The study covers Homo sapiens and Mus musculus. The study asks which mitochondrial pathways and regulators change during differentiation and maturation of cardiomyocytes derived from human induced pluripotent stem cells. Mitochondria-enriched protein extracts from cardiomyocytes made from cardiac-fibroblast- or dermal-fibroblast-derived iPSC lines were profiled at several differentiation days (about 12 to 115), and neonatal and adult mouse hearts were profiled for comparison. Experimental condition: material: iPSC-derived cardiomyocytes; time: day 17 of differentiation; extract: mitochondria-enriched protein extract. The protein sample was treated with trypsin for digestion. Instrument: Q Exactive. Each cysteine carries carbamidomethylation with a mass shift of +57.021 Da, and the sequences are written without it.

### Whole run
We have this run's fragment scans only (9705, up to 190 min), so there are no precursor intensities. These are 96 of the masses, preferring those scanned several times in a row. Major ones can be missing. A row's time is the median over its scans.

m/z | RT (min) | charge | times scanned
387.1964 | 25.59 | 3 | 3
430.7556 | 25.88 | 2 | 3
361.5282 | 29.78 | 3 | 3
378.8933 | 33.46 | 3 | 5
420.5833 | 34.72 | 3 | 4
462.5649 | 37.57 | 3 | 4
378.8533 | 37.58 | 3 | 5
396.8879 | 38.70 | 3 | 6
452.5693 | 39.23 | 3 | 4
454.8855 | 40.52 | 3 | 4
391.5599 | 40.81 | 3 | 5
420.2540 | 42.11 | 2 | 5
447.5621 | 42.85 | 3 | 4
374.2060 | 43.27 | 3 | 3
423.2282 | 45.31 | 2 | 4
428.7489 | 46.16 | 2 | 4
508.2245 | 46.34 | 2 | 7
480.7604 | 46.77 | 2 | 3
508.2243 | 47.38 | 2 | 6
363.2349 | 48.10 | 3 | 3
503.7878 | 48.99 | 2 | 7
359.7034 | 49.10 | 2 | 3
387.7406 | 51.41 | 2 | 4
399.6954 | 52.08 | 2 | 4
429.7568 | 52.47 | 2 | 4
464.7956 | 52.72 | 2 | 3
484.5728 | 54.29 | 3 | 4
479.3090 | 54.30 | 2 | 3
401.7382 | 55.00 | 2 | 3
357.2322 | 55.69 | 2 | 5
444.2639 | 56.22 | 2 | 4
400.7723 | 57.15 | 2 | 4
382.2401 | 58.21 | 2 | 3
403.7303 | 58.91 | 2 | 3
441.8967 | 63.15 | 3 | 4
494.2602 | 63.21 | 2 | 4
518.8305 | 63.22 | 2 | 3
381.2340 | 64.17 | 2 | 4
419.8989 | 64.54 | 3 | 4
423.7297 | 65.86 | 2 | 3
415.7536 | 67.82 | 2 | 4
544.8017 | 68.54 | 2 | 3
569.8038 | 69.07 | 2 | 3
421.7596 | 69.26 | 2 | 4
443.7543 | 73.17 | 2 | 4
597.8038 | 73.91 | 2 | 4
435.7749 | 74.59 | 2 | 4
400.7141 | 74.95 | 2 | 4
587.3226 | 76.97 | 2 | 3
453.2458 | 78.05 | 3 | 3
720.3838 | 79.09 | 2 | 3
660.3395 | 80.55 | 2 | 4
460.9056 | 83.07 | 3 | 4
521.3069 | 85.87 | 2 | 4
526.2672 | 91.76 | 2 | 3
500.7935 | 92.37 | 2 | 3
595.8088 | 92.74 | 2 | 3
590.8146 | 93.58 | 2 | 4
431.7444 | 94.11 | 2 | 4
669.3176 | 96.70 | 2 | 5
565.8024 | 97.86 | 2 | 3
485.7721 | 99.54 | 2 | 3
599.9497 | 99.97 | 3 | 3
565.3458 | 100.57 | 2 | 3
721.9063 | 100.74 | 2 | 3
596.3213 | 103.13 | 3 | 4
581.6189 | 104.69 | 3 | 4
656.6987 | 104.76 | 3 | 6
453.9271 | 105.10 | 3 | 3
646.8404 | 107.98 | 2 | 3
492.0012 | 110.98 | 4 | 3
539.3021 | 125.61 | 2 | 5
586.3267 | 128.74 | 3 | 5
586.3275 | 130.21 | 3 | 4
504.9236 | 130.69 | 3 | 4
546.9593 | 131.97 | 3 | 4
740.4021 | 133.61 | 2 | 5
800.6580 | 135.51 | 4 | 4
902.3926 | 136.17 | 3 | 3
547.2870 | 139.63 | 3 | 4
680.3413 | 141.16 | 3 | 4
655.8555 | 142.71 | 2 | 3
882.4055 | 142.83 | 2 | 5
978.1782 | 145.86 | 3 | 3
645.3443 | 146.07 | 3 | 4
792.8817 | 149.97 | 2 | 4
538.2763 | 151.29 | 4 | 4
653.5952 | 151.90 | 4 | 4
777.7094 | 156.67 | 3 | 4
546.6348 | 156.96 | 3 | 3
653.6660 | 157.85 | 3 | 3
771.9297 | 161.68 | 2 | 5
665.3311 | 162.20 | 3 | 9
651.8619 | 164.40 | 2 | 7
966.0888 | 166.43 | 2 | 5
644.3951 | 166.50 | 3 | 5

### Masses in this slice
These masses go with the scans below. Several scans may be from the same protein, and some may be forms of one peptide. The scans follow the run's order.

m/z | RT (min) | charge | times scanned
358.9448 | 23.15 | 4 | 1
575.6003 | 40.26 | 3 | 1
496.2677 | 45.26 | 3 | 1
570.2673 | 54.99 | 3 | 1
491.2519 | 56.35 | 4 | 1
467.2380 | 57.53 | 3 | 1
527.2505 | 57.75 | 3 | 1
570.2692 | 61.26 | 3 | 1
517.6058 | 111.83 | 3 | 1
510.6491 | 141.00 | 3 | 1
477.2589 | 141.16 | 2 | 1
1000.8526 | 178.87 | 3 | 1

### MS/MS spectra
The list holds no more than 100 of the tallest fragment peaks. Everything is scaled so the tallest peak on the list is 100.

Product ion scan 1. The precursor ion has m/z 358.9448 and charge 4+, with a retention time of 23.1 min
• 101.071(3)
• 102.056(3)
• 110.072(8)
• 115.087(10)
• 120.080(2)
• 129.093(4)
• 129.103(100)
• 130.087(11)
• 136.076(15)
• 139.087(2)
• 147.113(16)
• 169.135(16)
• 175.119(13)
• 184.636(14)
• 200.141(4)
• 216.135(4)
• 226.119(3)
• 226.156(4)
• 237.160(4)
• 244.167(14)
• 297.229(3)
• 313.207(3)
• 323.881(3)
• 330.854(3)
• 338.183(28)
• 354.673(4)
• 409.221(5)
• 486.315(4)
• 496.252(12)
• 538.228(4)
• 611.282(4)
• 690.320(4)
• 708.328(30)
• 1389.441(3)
Peaks accounted for: 175.119 [y(1) +R], 338.183 [y(2) +Y], 409.221 [y(3) +A], 496.252 [y(4) +S], 611.282 [y(5) +D], 708.328 [y(6) +P], 354.673 [y(6)++], 200.141 [b(2) +AK], 690.320 [y(6)-H2O], 136.076 [imm Y]
Match: AKPVNSKPDSAYR
Confidence in the match: high, 99%
From: Fatty acid CoA ligase Acsl3 (ACSL3, O95573)

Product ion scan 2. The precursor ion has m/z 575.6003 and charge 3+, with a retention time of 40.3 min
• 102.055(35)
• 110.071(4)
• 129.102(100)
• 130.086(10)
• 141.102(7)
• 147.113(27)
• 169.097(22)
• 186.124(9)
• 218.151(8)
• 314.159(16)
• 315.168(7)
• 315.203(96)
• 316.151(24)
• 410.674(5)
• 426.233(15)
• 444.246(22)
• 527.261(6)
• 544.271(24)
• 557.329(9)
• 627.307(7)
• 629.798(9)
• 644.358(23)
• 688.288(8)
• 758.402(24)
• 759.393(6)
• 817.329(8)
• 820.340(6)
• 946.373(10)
Peaks accounted for: 147.113 [y(1) +K], 218.151 [y(2) +A], 315.203 [y(3) +P], 444.246 [y(4) +E], 557.329 [y(5) +I], 644.358 [y(6) +S], 758.402 [y(7) +N], 544.271 [b(6)], 820.340 [b(8) +M[Oxidation]E], 410.674 [b(8)++], 129.102 [y(1)-H2O], 130.086 [y(1)-NH3], 426.233 [y(4)-H2O], 627.307 [b(7)-CH4SO], 141.102 [internal-PA-CO], 169.097 [internal-PA], 315.168 [internal-NSI], 102.055 [imm E]
Match: SGKDGVM[Oxidation]EM[Oxidation]NSIEPAK
Confidence in the match: high, 99%
From: Solute carrier family 2, facilitated glucose transporter member 3 (SLC2A3, P11169)
Further peaks fit a co-eluting peptide: KGAGDGSDEEVDGKADGAEAKPAE (4+, m/z 576.51): 186.124 [b(2)], 316.151 [y(3)], 688.288 [b(8)], 817.329 [b(9)], 946.373 [b(10)]

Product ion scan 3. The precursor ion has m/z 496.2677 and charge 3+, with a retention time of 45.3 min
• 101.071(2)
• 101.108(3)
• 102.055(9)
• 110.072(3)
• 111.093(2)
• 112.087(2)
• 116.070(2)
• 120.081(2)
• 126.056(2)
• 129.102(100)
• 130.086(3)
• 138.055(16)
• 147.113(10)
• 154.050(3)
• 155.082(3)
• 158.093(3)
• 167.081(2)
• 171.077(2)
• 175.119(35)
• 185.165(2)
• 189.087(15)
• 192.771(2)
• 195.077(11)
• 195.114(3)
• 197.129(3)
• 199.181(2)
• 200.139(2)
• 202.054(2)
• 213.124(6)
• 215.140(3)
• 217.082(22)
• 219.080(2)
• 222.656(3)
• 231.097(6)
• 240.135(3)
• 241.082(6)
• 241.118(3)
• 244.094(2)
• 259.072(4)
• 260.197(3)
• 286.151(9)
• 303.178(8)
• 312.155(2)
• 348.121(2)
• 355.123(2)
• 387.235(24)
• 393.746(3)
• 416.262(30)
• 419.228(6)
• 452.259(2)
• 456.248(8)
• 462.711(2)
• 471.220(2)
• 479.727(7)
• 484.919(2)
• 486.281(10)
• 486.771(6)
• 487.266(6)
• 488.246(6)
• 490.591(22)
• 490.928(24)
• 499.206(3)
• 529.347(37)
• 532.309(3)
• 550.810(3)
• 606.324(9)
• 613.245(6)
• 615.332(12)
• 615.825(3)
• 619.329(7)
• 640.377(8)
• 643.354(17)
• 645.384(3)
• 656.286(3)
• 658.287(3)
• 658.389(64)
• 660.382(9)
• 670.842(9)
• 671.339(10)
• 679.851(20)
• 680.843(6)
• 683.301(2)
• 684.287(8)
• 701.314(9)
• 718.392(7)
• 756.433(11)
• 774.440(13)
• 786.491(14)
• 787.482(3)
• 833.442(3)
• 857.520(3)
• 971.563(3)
Peaks accounted for: 175.119 [y(1) +R], 303.178 [y(2) +Q], 416.262 [y(3) +L], 529.347 [y(4) +I], 658.389 [y(5) +Q[Deamidated]], 786.491 [y(6) +K], 393.746 [y(6)++], 857.520 [y(7) +A], 971.563 [y(8) +N], 486.281 [y(8)++], 550.810 [y(9)++ +E], 615.332 [y(10)++ +E], 679.851 [y(11)++ +E], 701.314 [b(6)], 479.727 [b(8)++ +KQ[Deamidated]], 158.093 [y(1)-NH3], 286.151 [y(2)-NH3], 606.324 [y(10)-H2O++], 670.842 [y(11)-H2O++], 671.339 [y(11)-NH3++], 240.135 [b(2)-H2O], 241.118 [b(2)-NH3], 499.206 [b(4)-NH3], 613.245 [b(5)-NH3], 683.301 [b(6)-H2O], 684.287 [b(6)-NH3], 471.220 [b(8)-NH3++], 101.108 [a(1)], 490.591 [precursor-NH3+++], 200.139 [internal-AK], 244.094 [internal-EN], 101.071 [imm Q], 102.055 [imm E], 112.087 [imm R-NH3], 490.928 [precursor-NH3+++ iso1]
Match: KEEENAKQ[Deamidated]ILQR
Confidence in the match: high, 99%
From: Solute carrier family 2, facilitated glucose transporter member 3 (SLC2A3, P11169)

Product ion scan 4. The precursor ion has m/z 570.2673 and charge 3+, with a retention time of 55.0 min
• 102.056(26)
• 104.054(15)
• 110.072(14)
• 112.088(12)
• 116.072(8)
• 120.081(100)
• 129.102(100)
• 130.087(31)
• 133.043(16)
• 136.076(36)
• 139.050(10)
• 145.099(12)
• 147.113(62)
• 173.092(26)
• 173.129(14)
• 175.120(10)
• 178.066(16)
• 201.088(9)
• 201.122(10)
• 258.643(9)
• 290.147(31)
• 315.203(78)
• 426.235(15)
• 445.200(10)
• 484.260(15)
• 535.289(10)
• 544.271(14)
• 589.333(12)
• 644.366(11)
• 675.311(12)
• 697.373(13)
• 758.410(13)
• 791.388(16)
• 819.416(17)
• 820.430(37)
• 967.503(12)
Relative to scan 2, the neutral mass is about 16.00 Da lighter. Shared peaks include that scan's b(6), y(1), y(3), y(6) and y(7).
Peaks accounted for: 147.113 [y(1) +K], 315.203 [y(3) +PA], 644.366 [y(6) +SIE], 758.410 [y(7) +N], 445.200 [b(5)], 544.271 [b(6) +V], 675.311 [b(7) +M], 129.102 [y(1)-H2O], 130.087 [y(1)-NH3], 201.122 [y(2)-NH3], 426.235 [y(4)-H2O], 102.056 [imm E], 104.054 [imm M]
Match: SGKDGVMEM[Oxidation]NSIEPAK
Confidence in the match: medium, 80%
Competing matches: SGKDGVM[Oxidation]EMNSIEPAK [very low, 10%]
From: Solute carrier family 2, facilitated glucose transporter member 3 (SLC2A3, P11169)

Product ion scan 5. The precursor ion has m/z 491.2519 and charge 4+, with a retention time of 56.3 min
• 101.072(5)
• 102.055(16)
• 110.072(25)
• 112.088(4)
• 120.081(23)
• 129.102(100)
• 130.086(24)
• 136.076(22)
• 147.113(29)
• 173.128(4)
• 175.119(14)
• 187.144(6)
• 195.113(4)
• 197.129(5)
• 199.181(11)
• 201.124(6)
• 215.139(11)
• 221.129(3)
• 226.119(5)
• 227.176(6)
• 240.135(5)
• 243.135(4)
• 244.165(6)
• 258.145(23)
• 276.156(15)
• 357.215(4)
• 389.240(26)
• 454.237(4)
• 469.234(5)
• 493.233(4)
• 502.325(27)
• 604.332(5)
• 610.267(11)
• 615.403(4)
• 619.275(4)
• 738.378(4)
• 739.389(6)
Peaks accounted for: 147.113 [y(1) +K], 276.156 [y(2) +E], 389.240 [y(3) +L], 502.325 [y(4) +L], 615.403 [y(5) +I], 357.215 [b(3) +KVE], 610.267 [b(10)++], 129.102 [y(1)-H2O], 130.086 [y(1)-NH3], 258.145 [y(2)-H2O], 101.072 [imm Q], 102.055 [imm E]
Match: KVENEDM[Oxidation]NKDQILLEK
Confidence in the match: fairly high, 90%
From: Septin-2 (SEPTIN2, Q15019)

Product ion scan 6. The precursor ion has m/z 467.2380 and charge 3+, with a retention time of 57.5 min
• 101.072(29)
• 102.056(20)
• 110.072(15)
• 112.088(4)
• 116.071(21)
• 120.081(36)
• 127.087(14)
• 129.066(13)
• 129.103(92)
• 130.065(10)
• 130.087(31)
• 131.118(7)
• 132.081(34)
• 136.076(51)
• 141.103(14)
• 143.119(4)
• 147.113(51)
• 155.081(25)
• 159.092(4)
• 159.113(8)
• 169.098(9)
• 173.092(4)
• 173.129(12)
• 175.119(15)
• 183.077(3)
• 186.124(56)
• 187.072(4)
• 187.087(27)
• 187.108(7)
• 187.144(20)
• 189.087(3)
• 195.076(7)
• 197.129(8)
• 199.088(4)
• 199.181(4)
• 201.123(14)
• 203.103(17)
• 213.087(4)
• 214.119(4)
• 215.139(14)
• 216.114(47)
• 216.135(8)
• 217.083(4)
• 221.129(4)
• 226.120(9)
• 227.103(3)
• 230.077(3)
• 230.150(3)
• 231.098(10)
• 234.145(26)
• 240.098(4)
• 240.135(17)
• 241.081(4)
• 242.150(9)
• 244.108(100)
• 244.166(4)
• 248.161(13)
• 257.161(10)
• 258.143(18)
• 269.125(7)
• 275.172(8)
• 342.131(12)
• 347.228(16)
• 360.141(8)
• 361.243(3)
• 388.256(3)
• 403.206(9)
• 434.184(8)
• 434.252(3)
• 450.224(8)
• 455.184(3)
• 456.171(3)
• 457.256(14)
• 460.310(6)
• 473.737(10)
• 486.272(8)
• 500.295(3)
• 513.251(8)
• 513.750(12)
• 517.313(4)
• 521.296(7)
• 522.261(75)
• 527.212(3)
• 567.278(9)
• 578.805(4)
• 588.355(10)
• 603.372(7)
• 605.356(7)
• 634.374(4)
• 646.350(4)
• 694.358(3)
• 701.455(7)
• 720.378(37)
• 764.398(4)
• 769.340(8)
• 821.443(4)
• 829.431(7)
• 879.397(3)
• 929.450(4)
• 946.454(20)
Peaks accounted for: 147.113 [y(1) +K], 275.172 [y(2) +Q], 517.313 [y(4) +NK], 646.350 [y(5) +E], 946.454 [y(8) +GNE], 473.737 [y(8)++], 522.261 [y(9)++ +P], 578.805 [y(10)++ +I], 244.108 [b(2) +GW], 129.103 [y(1)-H2O], 130.087 [y(1)-NH3], 257.161 [y(2)-H2O], 258.143 [y(2)-NH3], 929.450 [y(8)-NH3], 513.251 [y(9)-H2O++], 513.750 [y(9)-NH3++], 216.114 [a(2)], 269.125 [internal-PGN], 527.212 [internal-PGNEE], 101.072 [imm Q], 102.056 [imm E], 159.092 [imm W]
Match: GWIPGNEENKQK
Confidence in the match: high, 99%
From: Myoferlin (MYOF, Q9NZM1)

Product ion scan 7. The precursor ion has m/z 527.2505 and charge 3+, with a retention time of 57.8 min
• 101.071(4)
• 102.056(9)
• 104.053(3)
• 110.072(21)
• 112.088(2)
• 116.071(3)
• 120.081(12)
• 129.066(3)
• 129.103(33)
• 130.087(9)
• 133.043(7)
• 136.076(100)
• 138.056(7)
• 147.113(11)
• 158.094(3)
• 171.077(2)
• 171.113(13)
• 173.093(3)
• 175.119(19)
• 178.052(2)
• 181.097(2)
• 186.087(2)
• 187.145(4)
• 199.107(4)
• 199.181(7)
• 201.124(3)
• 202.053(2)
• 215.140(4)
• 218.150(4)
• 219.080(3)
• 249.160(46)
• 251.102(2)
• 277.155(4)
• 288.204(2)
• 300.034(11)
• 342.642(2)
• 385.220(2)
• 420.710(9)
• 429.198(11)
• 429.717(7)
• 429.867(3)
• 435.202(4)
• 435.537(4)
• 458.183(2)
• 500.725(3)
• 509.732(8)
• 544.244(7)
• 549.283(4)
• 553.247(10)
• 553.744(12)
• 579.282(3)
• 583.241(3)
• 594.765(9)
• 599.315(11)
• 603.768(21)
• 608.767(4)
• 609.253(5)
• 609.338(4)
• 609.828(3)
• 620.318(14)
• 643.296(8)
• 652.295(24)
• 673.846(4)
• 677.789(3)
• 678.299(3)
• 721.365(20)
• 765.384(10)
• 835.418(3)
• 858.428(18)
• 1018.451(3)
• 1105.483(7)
Peaks accounted for: 175.119 [y(1) +R], 288.204 [y(2) +L], 549.283 [y(4) +CT], 620.318 [y(5) +A], 721.365 [y(6) +T], 858.428 [y(7) +H], 429.717 [y(7)++], 1018.451 [y(8) +C], 509.732 [y(8)++], 1105.483 [y(9) +S], 553.247 [y(9)++], 603.768 [y(10)++ +T], 652.295 [y(11)++ +P], 435.202 [y(11)+++], 277.155 [b(2) +LY], 158.094 [y(1)-NH3], 420.710 [y(7)-H2O++], 500.725 [y(8)-H2O++], 544.244 [y(9)-H2O++], 594.765 [y(10)-H2O++], 643.296 [y(11)-H2O++], 249.160 [a(2)], 171.113 [internal-PT-CO], 173.093 [internal-TA], 181.097 [internal-PT-H2O], 187.145 [internal-TL-CO], 199.107 [internal-PT], 215.140 [internal-TL], 110.072 [imm H], 112.088 [imm R-NH3], 133.043 [imm C(cam)], 136.076 [imm Y], 435.537 [y(11)+++ iso1], 553.744 [y(9)++ iso1]
Match: LYPTSCHTACTLR
Confidence in the match: high, 99%
From: Lactadherin (MFGE8, Q08431)

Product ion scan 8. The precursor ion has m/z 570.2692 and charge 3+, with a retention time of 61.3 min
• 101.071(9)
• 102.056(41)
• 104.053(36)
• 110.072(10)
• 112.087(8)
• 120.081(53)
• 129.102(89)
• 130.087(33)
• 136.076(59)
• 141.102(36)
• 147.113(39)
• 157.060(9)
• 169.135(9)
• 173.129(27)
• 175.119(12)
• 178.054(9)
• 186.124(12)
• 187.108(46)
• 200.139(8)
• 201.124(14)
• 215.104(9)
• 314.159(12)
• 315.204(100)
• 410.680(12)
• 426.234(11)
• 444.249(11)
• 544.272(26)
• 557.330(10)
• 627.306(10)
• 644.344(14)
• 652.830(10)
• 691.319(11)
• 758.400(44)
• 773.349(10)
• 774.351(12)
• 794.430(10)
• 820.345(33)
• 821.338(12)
Compared with scan 2, the neutral mass is about 15.99 Da lighter. Shared peaks include scan 2's b(6), b(8), b(8)++, y(1), y(3), y(4), y(5) and y(7).
Peaks accounted for: 147.113 [y(1) +K], 315.204 [y(3) +PA], 444.249 [y(4) +E], 557.330 [y(5) +I], 758.400 [y(7) +NS], 544.272 [b(6)], 691.319 [b(7) +M[Oxidation]], 820.345 [b(8) +E], 410.680 [b(8)++], 129.102 [y(1)-H2O], 130.087 [y(1)-NH3], 200.139 [y(2)-H2O], 201.124 [y(2)-NH3], 426.234 [y(4)-H2O], 774.351 [y(14)-NH3++], 186.124 [internal-GK], 102.056 [imm E], 104.053 [imm M]
Match: SGKDGVM[Oxidation]EMNSIEPAK
Confidence in the match: fairly high, 95%
From: Solute carrier family 2, facilitated glucose transporter member 3 (SLC2A3, P11169)

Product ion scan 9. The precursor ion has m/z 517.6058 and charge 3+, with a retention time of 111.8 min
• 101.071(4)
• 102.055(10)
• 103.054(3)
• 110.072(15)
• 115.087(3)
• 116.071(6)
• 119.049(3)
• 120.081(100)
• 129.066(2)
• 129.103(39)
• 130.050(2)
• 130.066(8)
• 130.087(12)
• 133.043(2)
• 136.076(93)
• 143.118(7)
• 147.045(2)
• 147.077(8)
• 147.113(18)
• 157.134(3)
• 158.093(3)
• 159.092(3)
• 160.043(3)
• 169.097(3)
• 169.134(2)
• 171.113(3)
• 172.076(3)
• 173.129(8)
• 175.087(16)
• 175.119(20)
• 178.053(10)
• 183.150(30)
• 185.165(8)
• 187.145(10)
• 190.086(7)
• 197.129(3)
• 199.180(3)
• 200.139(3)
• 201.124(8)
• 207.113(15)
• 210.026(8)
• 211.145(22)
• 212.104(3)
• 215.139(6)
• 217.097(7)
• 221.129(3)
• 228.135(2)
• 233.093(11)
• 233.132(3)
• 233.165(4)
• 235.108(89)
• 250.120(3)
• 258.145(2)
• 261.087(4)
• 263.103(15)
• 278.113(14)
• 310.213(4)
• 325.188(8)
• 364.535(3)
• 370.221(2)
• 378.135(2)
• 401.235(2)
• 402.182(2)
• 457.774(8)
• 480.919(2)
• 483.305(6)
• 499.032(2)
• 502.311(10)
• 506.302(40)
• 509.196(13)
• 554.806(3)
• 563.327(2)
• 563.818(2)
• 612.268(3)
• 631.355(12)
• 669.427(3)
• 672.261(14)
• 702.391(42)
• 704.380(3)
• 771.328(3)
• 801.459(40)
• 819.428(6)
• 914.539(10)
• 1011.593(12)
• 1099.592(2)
Peaks accounted for: 175.119 [y(1) +R], 502.311 [y(4) +AQK], 631.355 [y(5) +E], 702.391 [y(6) +A], 801.459 [y(7) +V], 401.235 [y(7)++], 914.539 [y(8) +L], 457.774 [y(8)++], 1011.593 [y(9) +P], 506.302 [y(9)++], 563.327 [y(10)++ +N], 263.103 [b(2) +DF], 158.093 [y(1)-NH3], 554.806 [y(10)-NH3++], 235.108 [a(2)], 143.118 [internal-VA-CO], 171.113 [internal-VA], 183.150 [internal-PL-CO], 211.145 [internal-PL], 212.104 [internal-NP], 250.120 [internal-YN-CO], 278.113 [internal-YN], 310.213 [internal-PLV], 325.188 [internal-NPL], 101.071 [imm Q], 102.055 [imm E], 120.081 [imm F], 136.076 [imm Y]
Match: DFYNPLVAEAQKR
Confidence in the match: high, 99%
From: Claudin-6 (CLDN6, P56747)

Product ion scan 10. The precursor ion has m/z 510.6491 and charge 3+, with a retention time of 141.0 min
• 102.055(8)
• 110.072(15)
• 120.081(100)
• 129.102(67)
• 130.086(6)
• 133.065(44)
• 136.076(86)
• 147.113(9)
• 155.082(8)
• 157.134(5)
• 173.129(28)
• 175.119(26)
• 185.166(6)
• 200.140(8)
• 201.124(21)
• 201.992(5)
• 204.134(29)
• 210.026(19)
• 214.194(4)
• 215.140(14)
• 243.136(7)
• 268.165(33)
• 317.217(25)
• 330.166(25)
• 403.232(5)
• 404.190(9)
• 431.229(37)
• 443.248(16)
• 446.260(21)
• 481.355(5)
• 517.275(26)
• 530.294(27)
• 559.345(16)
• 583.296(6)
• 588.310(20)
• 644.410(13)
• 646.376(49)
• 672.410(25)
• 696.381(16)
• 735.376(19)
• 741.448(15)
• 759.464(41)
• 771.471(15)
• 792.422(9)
Peaks accounted for: 147.113 [y(1) +K], 204.134 [y(2) +G], 317.217 [y(3) +I], 446.260 [y(4) +E], 559.345 [y(5) +L], 646.376 [y(6) +S], 759.464 [y(7) +L], 672.410 [b(6)], 771.471 [b(7) +V], 129.102 [y(1)-H2O], 130.086 [y(1)-NH3], 741.448 [y(7)-H2O], 214.194 [a(2)], 644.410 [a(6)], 268.165 [internal-IPG], 330.166 [internal-SLE], 431.229 [internal-PGIY], 443.248 [internal-LSLE], 530.294 [internal-PGIYV], 102.055 [imm E], 136.076 [imm Y]
Match: KIPGIYVLSLEIGK
Confidence in the match: high, 99%
From: Palmitoyl-protein thioesterase 1 (PPT1, P50897)

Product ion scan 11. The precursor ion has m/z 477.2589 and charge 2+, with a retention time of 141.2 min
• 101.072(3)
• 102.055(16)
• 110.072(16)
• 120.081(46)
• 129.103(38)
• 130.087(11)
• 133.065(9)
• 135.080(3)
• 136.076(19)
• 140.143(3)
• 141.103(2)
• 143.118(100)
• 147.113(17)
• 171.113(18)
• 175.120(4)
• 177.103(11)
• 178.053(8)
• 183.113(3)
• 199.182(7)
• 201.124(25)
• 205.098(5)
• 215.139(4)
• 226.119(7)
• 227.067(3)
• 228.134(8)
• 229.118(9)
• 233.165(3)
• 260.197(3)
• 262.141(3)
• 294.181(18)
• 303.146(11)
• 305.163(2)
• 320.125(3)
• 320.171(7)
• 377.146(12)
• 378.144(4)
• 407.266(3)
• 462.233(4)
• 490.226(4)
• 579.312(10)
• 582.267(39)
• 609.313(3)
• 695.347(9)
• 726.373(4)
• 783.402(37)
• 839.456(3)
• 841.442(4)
Peaks accounted for: 147.113 [y(1) +K], 294.181 [y(2) +F], 407.266 [y(3) +I], 579.312 [y(5) +GD], 783.402 [y(7) +GF], 171.113 [b(2) +GI], 228.134 [b(3) +G], 129.103 [y(1)-H2O], 130.087 [y(1)-NH3], 143.118 [a(2)], 177.103 [internal-GF-CO], 201.124 [internal-DI-CO], 205.098 [internal-GF], 229.118 [internal-DI], 320.125 [internal-FGD], 377.146 [internal-GFGD], 120.081 [imm F]
Match: GIGFGDIFK
Confidence in the match: high, 99%
From: CD2-associated protein (CD2AP, Q9Y5K6)

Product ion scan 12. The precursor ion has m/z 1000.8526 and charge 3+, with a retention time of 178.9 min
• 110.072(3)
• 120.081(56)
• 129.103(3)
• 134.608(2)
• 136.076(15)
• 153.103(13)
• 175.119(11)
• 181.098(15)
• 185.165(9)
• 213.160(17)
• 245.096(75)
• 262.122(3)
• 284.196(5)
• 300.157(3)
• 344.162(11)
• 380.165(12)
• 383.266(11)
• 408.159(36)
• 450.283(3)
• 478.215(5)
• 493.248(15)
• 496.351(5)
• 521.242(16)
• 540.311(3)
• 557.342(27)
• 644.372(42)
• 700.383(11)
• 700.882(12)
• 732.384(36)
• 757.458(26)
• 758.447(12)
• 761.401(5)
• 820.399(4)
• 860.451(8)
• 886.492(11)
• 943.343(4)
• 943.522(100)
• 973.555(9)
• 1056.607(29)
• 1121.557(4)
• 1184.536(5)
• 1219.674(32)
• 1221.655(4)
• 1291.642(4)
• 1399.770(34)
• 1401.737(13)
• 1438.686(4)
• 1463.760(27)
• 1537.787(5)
Peaks accounted for: 175.119 [y(1) +R], 557.342 [y(5)], 644.372 [y(6) +S], 757.458 [y(7) +I], 943.522 [y(9) +GE], 1056.607 [y(10) +I], 1219.674 [y(11) +Y], 1463.760 [y(13) +PM[Oxidation]], 732.384 [y(13)++], 213.160 [b(2) +LV], 383.266 [b(4) +IG], 496.351 [b(5) +L], 973.555 [b(9)], 1537.787 [b(14)], 540.311 [y(5)-NH3], 700.383 [y(13)-CH4SO++], 185.165 [a(2)], 245.096 [internal-PM[Oxidation]], 284.196 [internal-IGL], 300.157 [internal-IGE], 344.162 [internal-VPM[Oxidation]], 408.159 [internal-PM[Oxidation]Y], 478.215 [internal-GLFC], 521.242 [internal-PM[Oxidation]YI], 120.081 [imm F], 136.076 [imm Y], 700.882 [y(13)-CH4SO++ iso1]
Match: LVIGLFCGLCTGFVPM[Oxidation]YIGEISPTALR
Confidence in the match: high, 99%
From: Solute carrier family 2, facilitated glucose transporter member 3 (SLC2A3, P11169) (or a close relative)

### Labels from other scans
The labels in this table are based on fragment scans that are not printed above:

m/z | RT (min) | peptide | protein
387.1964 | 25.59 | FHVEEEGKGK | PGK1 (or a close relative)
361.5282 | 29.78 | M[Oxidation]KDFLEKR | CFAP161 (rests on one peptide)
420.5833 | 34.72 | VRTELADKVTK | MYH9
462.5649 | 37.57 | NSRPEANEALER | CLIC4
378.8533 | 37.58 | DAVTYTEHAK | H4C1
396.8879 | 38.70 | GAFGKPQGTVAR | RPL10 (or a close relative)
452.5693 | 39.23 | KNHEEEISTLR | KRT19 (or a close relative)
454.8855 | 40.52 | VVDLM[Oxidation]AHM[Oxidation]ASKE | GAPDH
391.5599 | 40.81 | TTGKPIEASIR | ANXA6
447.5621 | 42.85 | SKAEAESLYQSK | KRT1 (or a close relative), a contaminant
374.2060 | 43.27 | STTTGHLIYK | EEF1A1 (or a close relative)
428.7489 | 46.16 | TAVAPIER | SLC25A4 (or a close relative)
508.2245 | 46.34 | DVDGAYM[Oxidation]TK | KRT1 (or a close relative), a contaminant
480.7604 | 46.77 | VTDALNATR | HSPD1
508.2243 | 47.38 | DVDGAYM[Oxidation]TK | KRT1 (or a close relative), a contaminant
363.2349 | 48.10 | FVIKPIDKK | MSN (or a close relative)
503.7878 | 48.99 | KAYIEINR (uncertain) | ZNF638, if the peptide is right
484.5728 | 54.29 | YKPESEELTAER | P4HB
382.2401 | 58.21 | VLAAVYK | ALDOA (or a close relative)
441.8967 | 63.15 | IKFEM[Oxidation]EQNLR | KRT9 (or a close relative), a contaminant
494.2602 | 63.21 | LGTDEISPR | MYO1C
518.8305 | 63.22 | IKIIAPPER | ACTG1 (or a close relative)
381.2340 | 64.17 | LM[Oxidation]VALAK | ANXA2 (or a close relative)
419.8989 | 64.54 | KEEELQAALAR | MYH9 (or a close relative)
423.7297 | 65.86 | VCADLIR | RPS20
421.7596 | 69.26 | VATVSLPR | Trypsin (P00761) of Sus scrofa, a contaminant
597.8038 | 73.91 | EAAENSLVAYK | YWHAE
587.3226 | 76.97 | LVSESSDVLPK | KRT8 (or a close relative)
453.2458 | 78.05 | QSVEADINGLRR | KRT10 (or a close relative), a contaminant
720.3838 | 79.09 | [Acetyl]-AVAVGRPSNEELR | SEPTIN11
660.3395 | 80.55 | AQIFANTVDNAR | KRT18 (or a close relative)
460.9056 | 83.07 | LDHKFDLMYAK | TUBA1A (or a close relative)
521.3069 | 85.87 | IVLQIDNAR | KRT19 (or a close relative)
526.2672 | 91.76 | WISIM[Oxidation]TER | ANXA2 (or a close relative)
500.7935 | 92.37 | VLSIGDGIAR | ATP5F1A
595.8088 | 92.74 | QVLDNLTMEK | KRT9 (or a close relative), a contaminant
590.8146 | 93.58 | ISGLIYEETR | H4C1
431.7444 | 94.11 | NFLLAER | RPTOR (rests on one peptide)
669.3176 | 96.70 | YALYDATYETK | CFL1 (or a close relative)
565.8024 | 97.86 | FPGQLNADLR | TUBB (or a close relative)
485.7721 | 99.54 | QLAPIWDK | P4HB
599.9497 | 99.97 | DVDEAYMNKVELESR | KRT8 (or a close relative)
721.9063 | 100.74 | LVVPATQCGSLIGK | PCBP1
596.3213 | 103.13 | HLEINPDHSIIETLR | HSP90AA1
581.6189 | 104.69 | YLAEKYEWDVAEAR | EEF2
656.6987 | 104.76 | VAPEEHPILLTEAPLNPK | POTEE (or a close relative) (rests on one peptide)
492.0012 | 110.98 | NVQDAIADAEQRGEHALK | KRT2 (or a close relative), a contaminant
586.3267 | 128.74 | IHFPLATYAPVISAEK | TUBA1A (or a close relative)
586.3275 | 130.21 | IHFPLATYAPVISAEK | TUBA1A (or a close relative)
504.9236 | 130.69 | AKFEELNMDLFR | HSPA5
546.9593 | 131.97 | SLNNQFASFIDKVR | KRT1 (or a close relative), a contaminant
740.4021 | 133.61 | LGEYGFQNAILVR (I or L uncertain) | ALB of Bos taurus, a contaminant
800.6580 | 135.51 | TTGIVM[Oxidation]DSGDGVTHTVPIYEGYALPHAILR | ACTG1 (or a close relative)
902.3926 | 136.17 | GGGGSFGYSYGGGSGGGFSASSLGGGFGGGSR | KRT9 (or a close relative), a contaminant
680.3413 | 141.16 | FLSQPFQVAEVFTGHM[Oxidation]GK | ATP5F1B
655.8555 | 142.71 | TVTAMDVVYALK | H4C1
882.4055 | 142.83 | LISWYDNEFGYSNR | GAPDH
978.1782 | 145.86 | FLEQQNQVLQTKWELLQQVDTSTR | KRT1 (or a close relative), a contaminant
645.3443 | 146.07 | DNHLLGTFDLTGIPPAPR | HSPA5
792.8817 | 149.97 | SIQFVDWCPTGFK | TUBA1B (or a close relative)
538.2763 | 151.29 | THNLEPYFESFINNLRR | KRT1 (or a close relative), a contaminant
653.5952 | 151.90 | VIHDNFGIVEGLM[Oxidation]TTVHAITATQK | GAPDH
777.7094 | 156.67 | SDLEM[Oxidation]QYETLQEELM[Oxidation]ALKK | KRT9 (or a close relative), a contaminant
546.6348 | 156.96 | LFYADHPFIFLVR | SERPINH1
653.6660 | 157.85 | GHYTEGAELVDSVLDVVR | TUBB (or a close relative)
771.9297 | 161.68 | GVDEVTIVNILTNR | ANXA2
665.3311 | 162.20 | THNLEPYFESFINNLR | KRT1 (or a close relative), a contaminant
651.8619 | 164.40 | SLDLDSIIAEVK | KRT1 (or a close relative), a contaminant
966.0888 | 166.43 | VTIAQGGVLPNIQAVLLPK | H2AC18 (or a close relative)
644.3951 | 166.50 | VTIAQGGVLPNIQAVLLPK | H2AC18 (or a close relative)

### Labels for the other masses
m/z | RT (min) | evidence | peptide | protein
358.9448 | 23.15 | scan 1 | AKPVNSKPDSAYR | ACSL3
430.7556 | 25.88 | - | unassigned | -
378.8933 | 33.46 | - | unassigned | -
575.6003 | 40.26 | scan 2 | SGKDGVM[Oxidation]EM[Oxidation]NSIEPAK | SLC2A3
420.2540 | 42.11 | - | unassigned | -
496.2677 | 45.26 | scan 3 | KEEENAKQ[Deamidated]ILQR | SLC2A3
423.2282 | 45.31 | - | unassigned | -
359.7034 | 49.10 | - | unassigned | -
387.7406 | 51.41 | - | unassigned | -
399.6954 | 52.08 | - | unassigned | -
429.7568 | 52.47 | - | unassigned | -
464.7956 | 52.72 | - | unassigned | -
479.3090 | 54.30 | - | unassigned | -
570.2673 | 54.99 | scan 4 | SGKDGVMEM[Oxidation]NSIEPAK (site uncertain) | SLC2A3
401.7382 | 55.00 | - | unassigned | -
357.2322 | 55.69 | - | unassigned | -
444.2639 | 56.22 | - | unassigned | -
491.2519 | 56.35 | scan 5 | KVENEDM[Oxidation]NKDQILLEK | SEPTIN2
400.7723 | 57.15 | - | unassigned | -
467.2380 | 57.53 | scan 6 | GWIPGNEENKQK | MYOF
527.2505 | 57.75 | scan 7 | LYPTSCHTACTLR | MFGE8
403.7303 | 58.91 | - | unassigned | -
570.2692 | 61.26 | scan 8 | SGKDGVM[Oxidation]EMNSIEPAK | SLC2A3
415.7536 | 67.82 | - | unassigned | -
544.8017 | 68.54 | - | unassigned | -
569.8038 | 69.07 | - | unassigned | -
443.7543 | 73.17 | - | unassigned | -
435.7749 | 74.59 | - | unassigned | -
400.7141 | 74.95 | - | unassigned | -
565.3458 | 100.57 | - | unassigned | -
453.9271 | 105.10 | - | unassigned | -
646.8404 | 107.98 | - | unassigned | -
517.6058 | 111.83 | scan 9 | DFYNPLVAEAQKR | CLDN6
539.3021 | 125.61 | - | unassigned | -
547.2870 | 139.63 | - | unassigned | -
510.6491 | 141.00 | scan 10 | KIPGIYVLSLEIGK | PPT1
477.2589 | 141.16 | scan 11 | GIGFGDIFK | CD2AP
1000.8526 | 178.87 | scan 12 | LVIGLFCGLCTGFVPM[Oxidation]YIGEISPTALR | SLC2A3 (or a close relative)

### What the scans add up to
- Scans 2, 3, 4, 8 and 12: 3 peptides of Solute carrier family 2, facilitated glucose transporter member 3 (SLC2A3, P11169). These scans cover residues 125-151, 217-228 and 475-490 of its 496 residues. 1 of the peptides could also come from a close relative.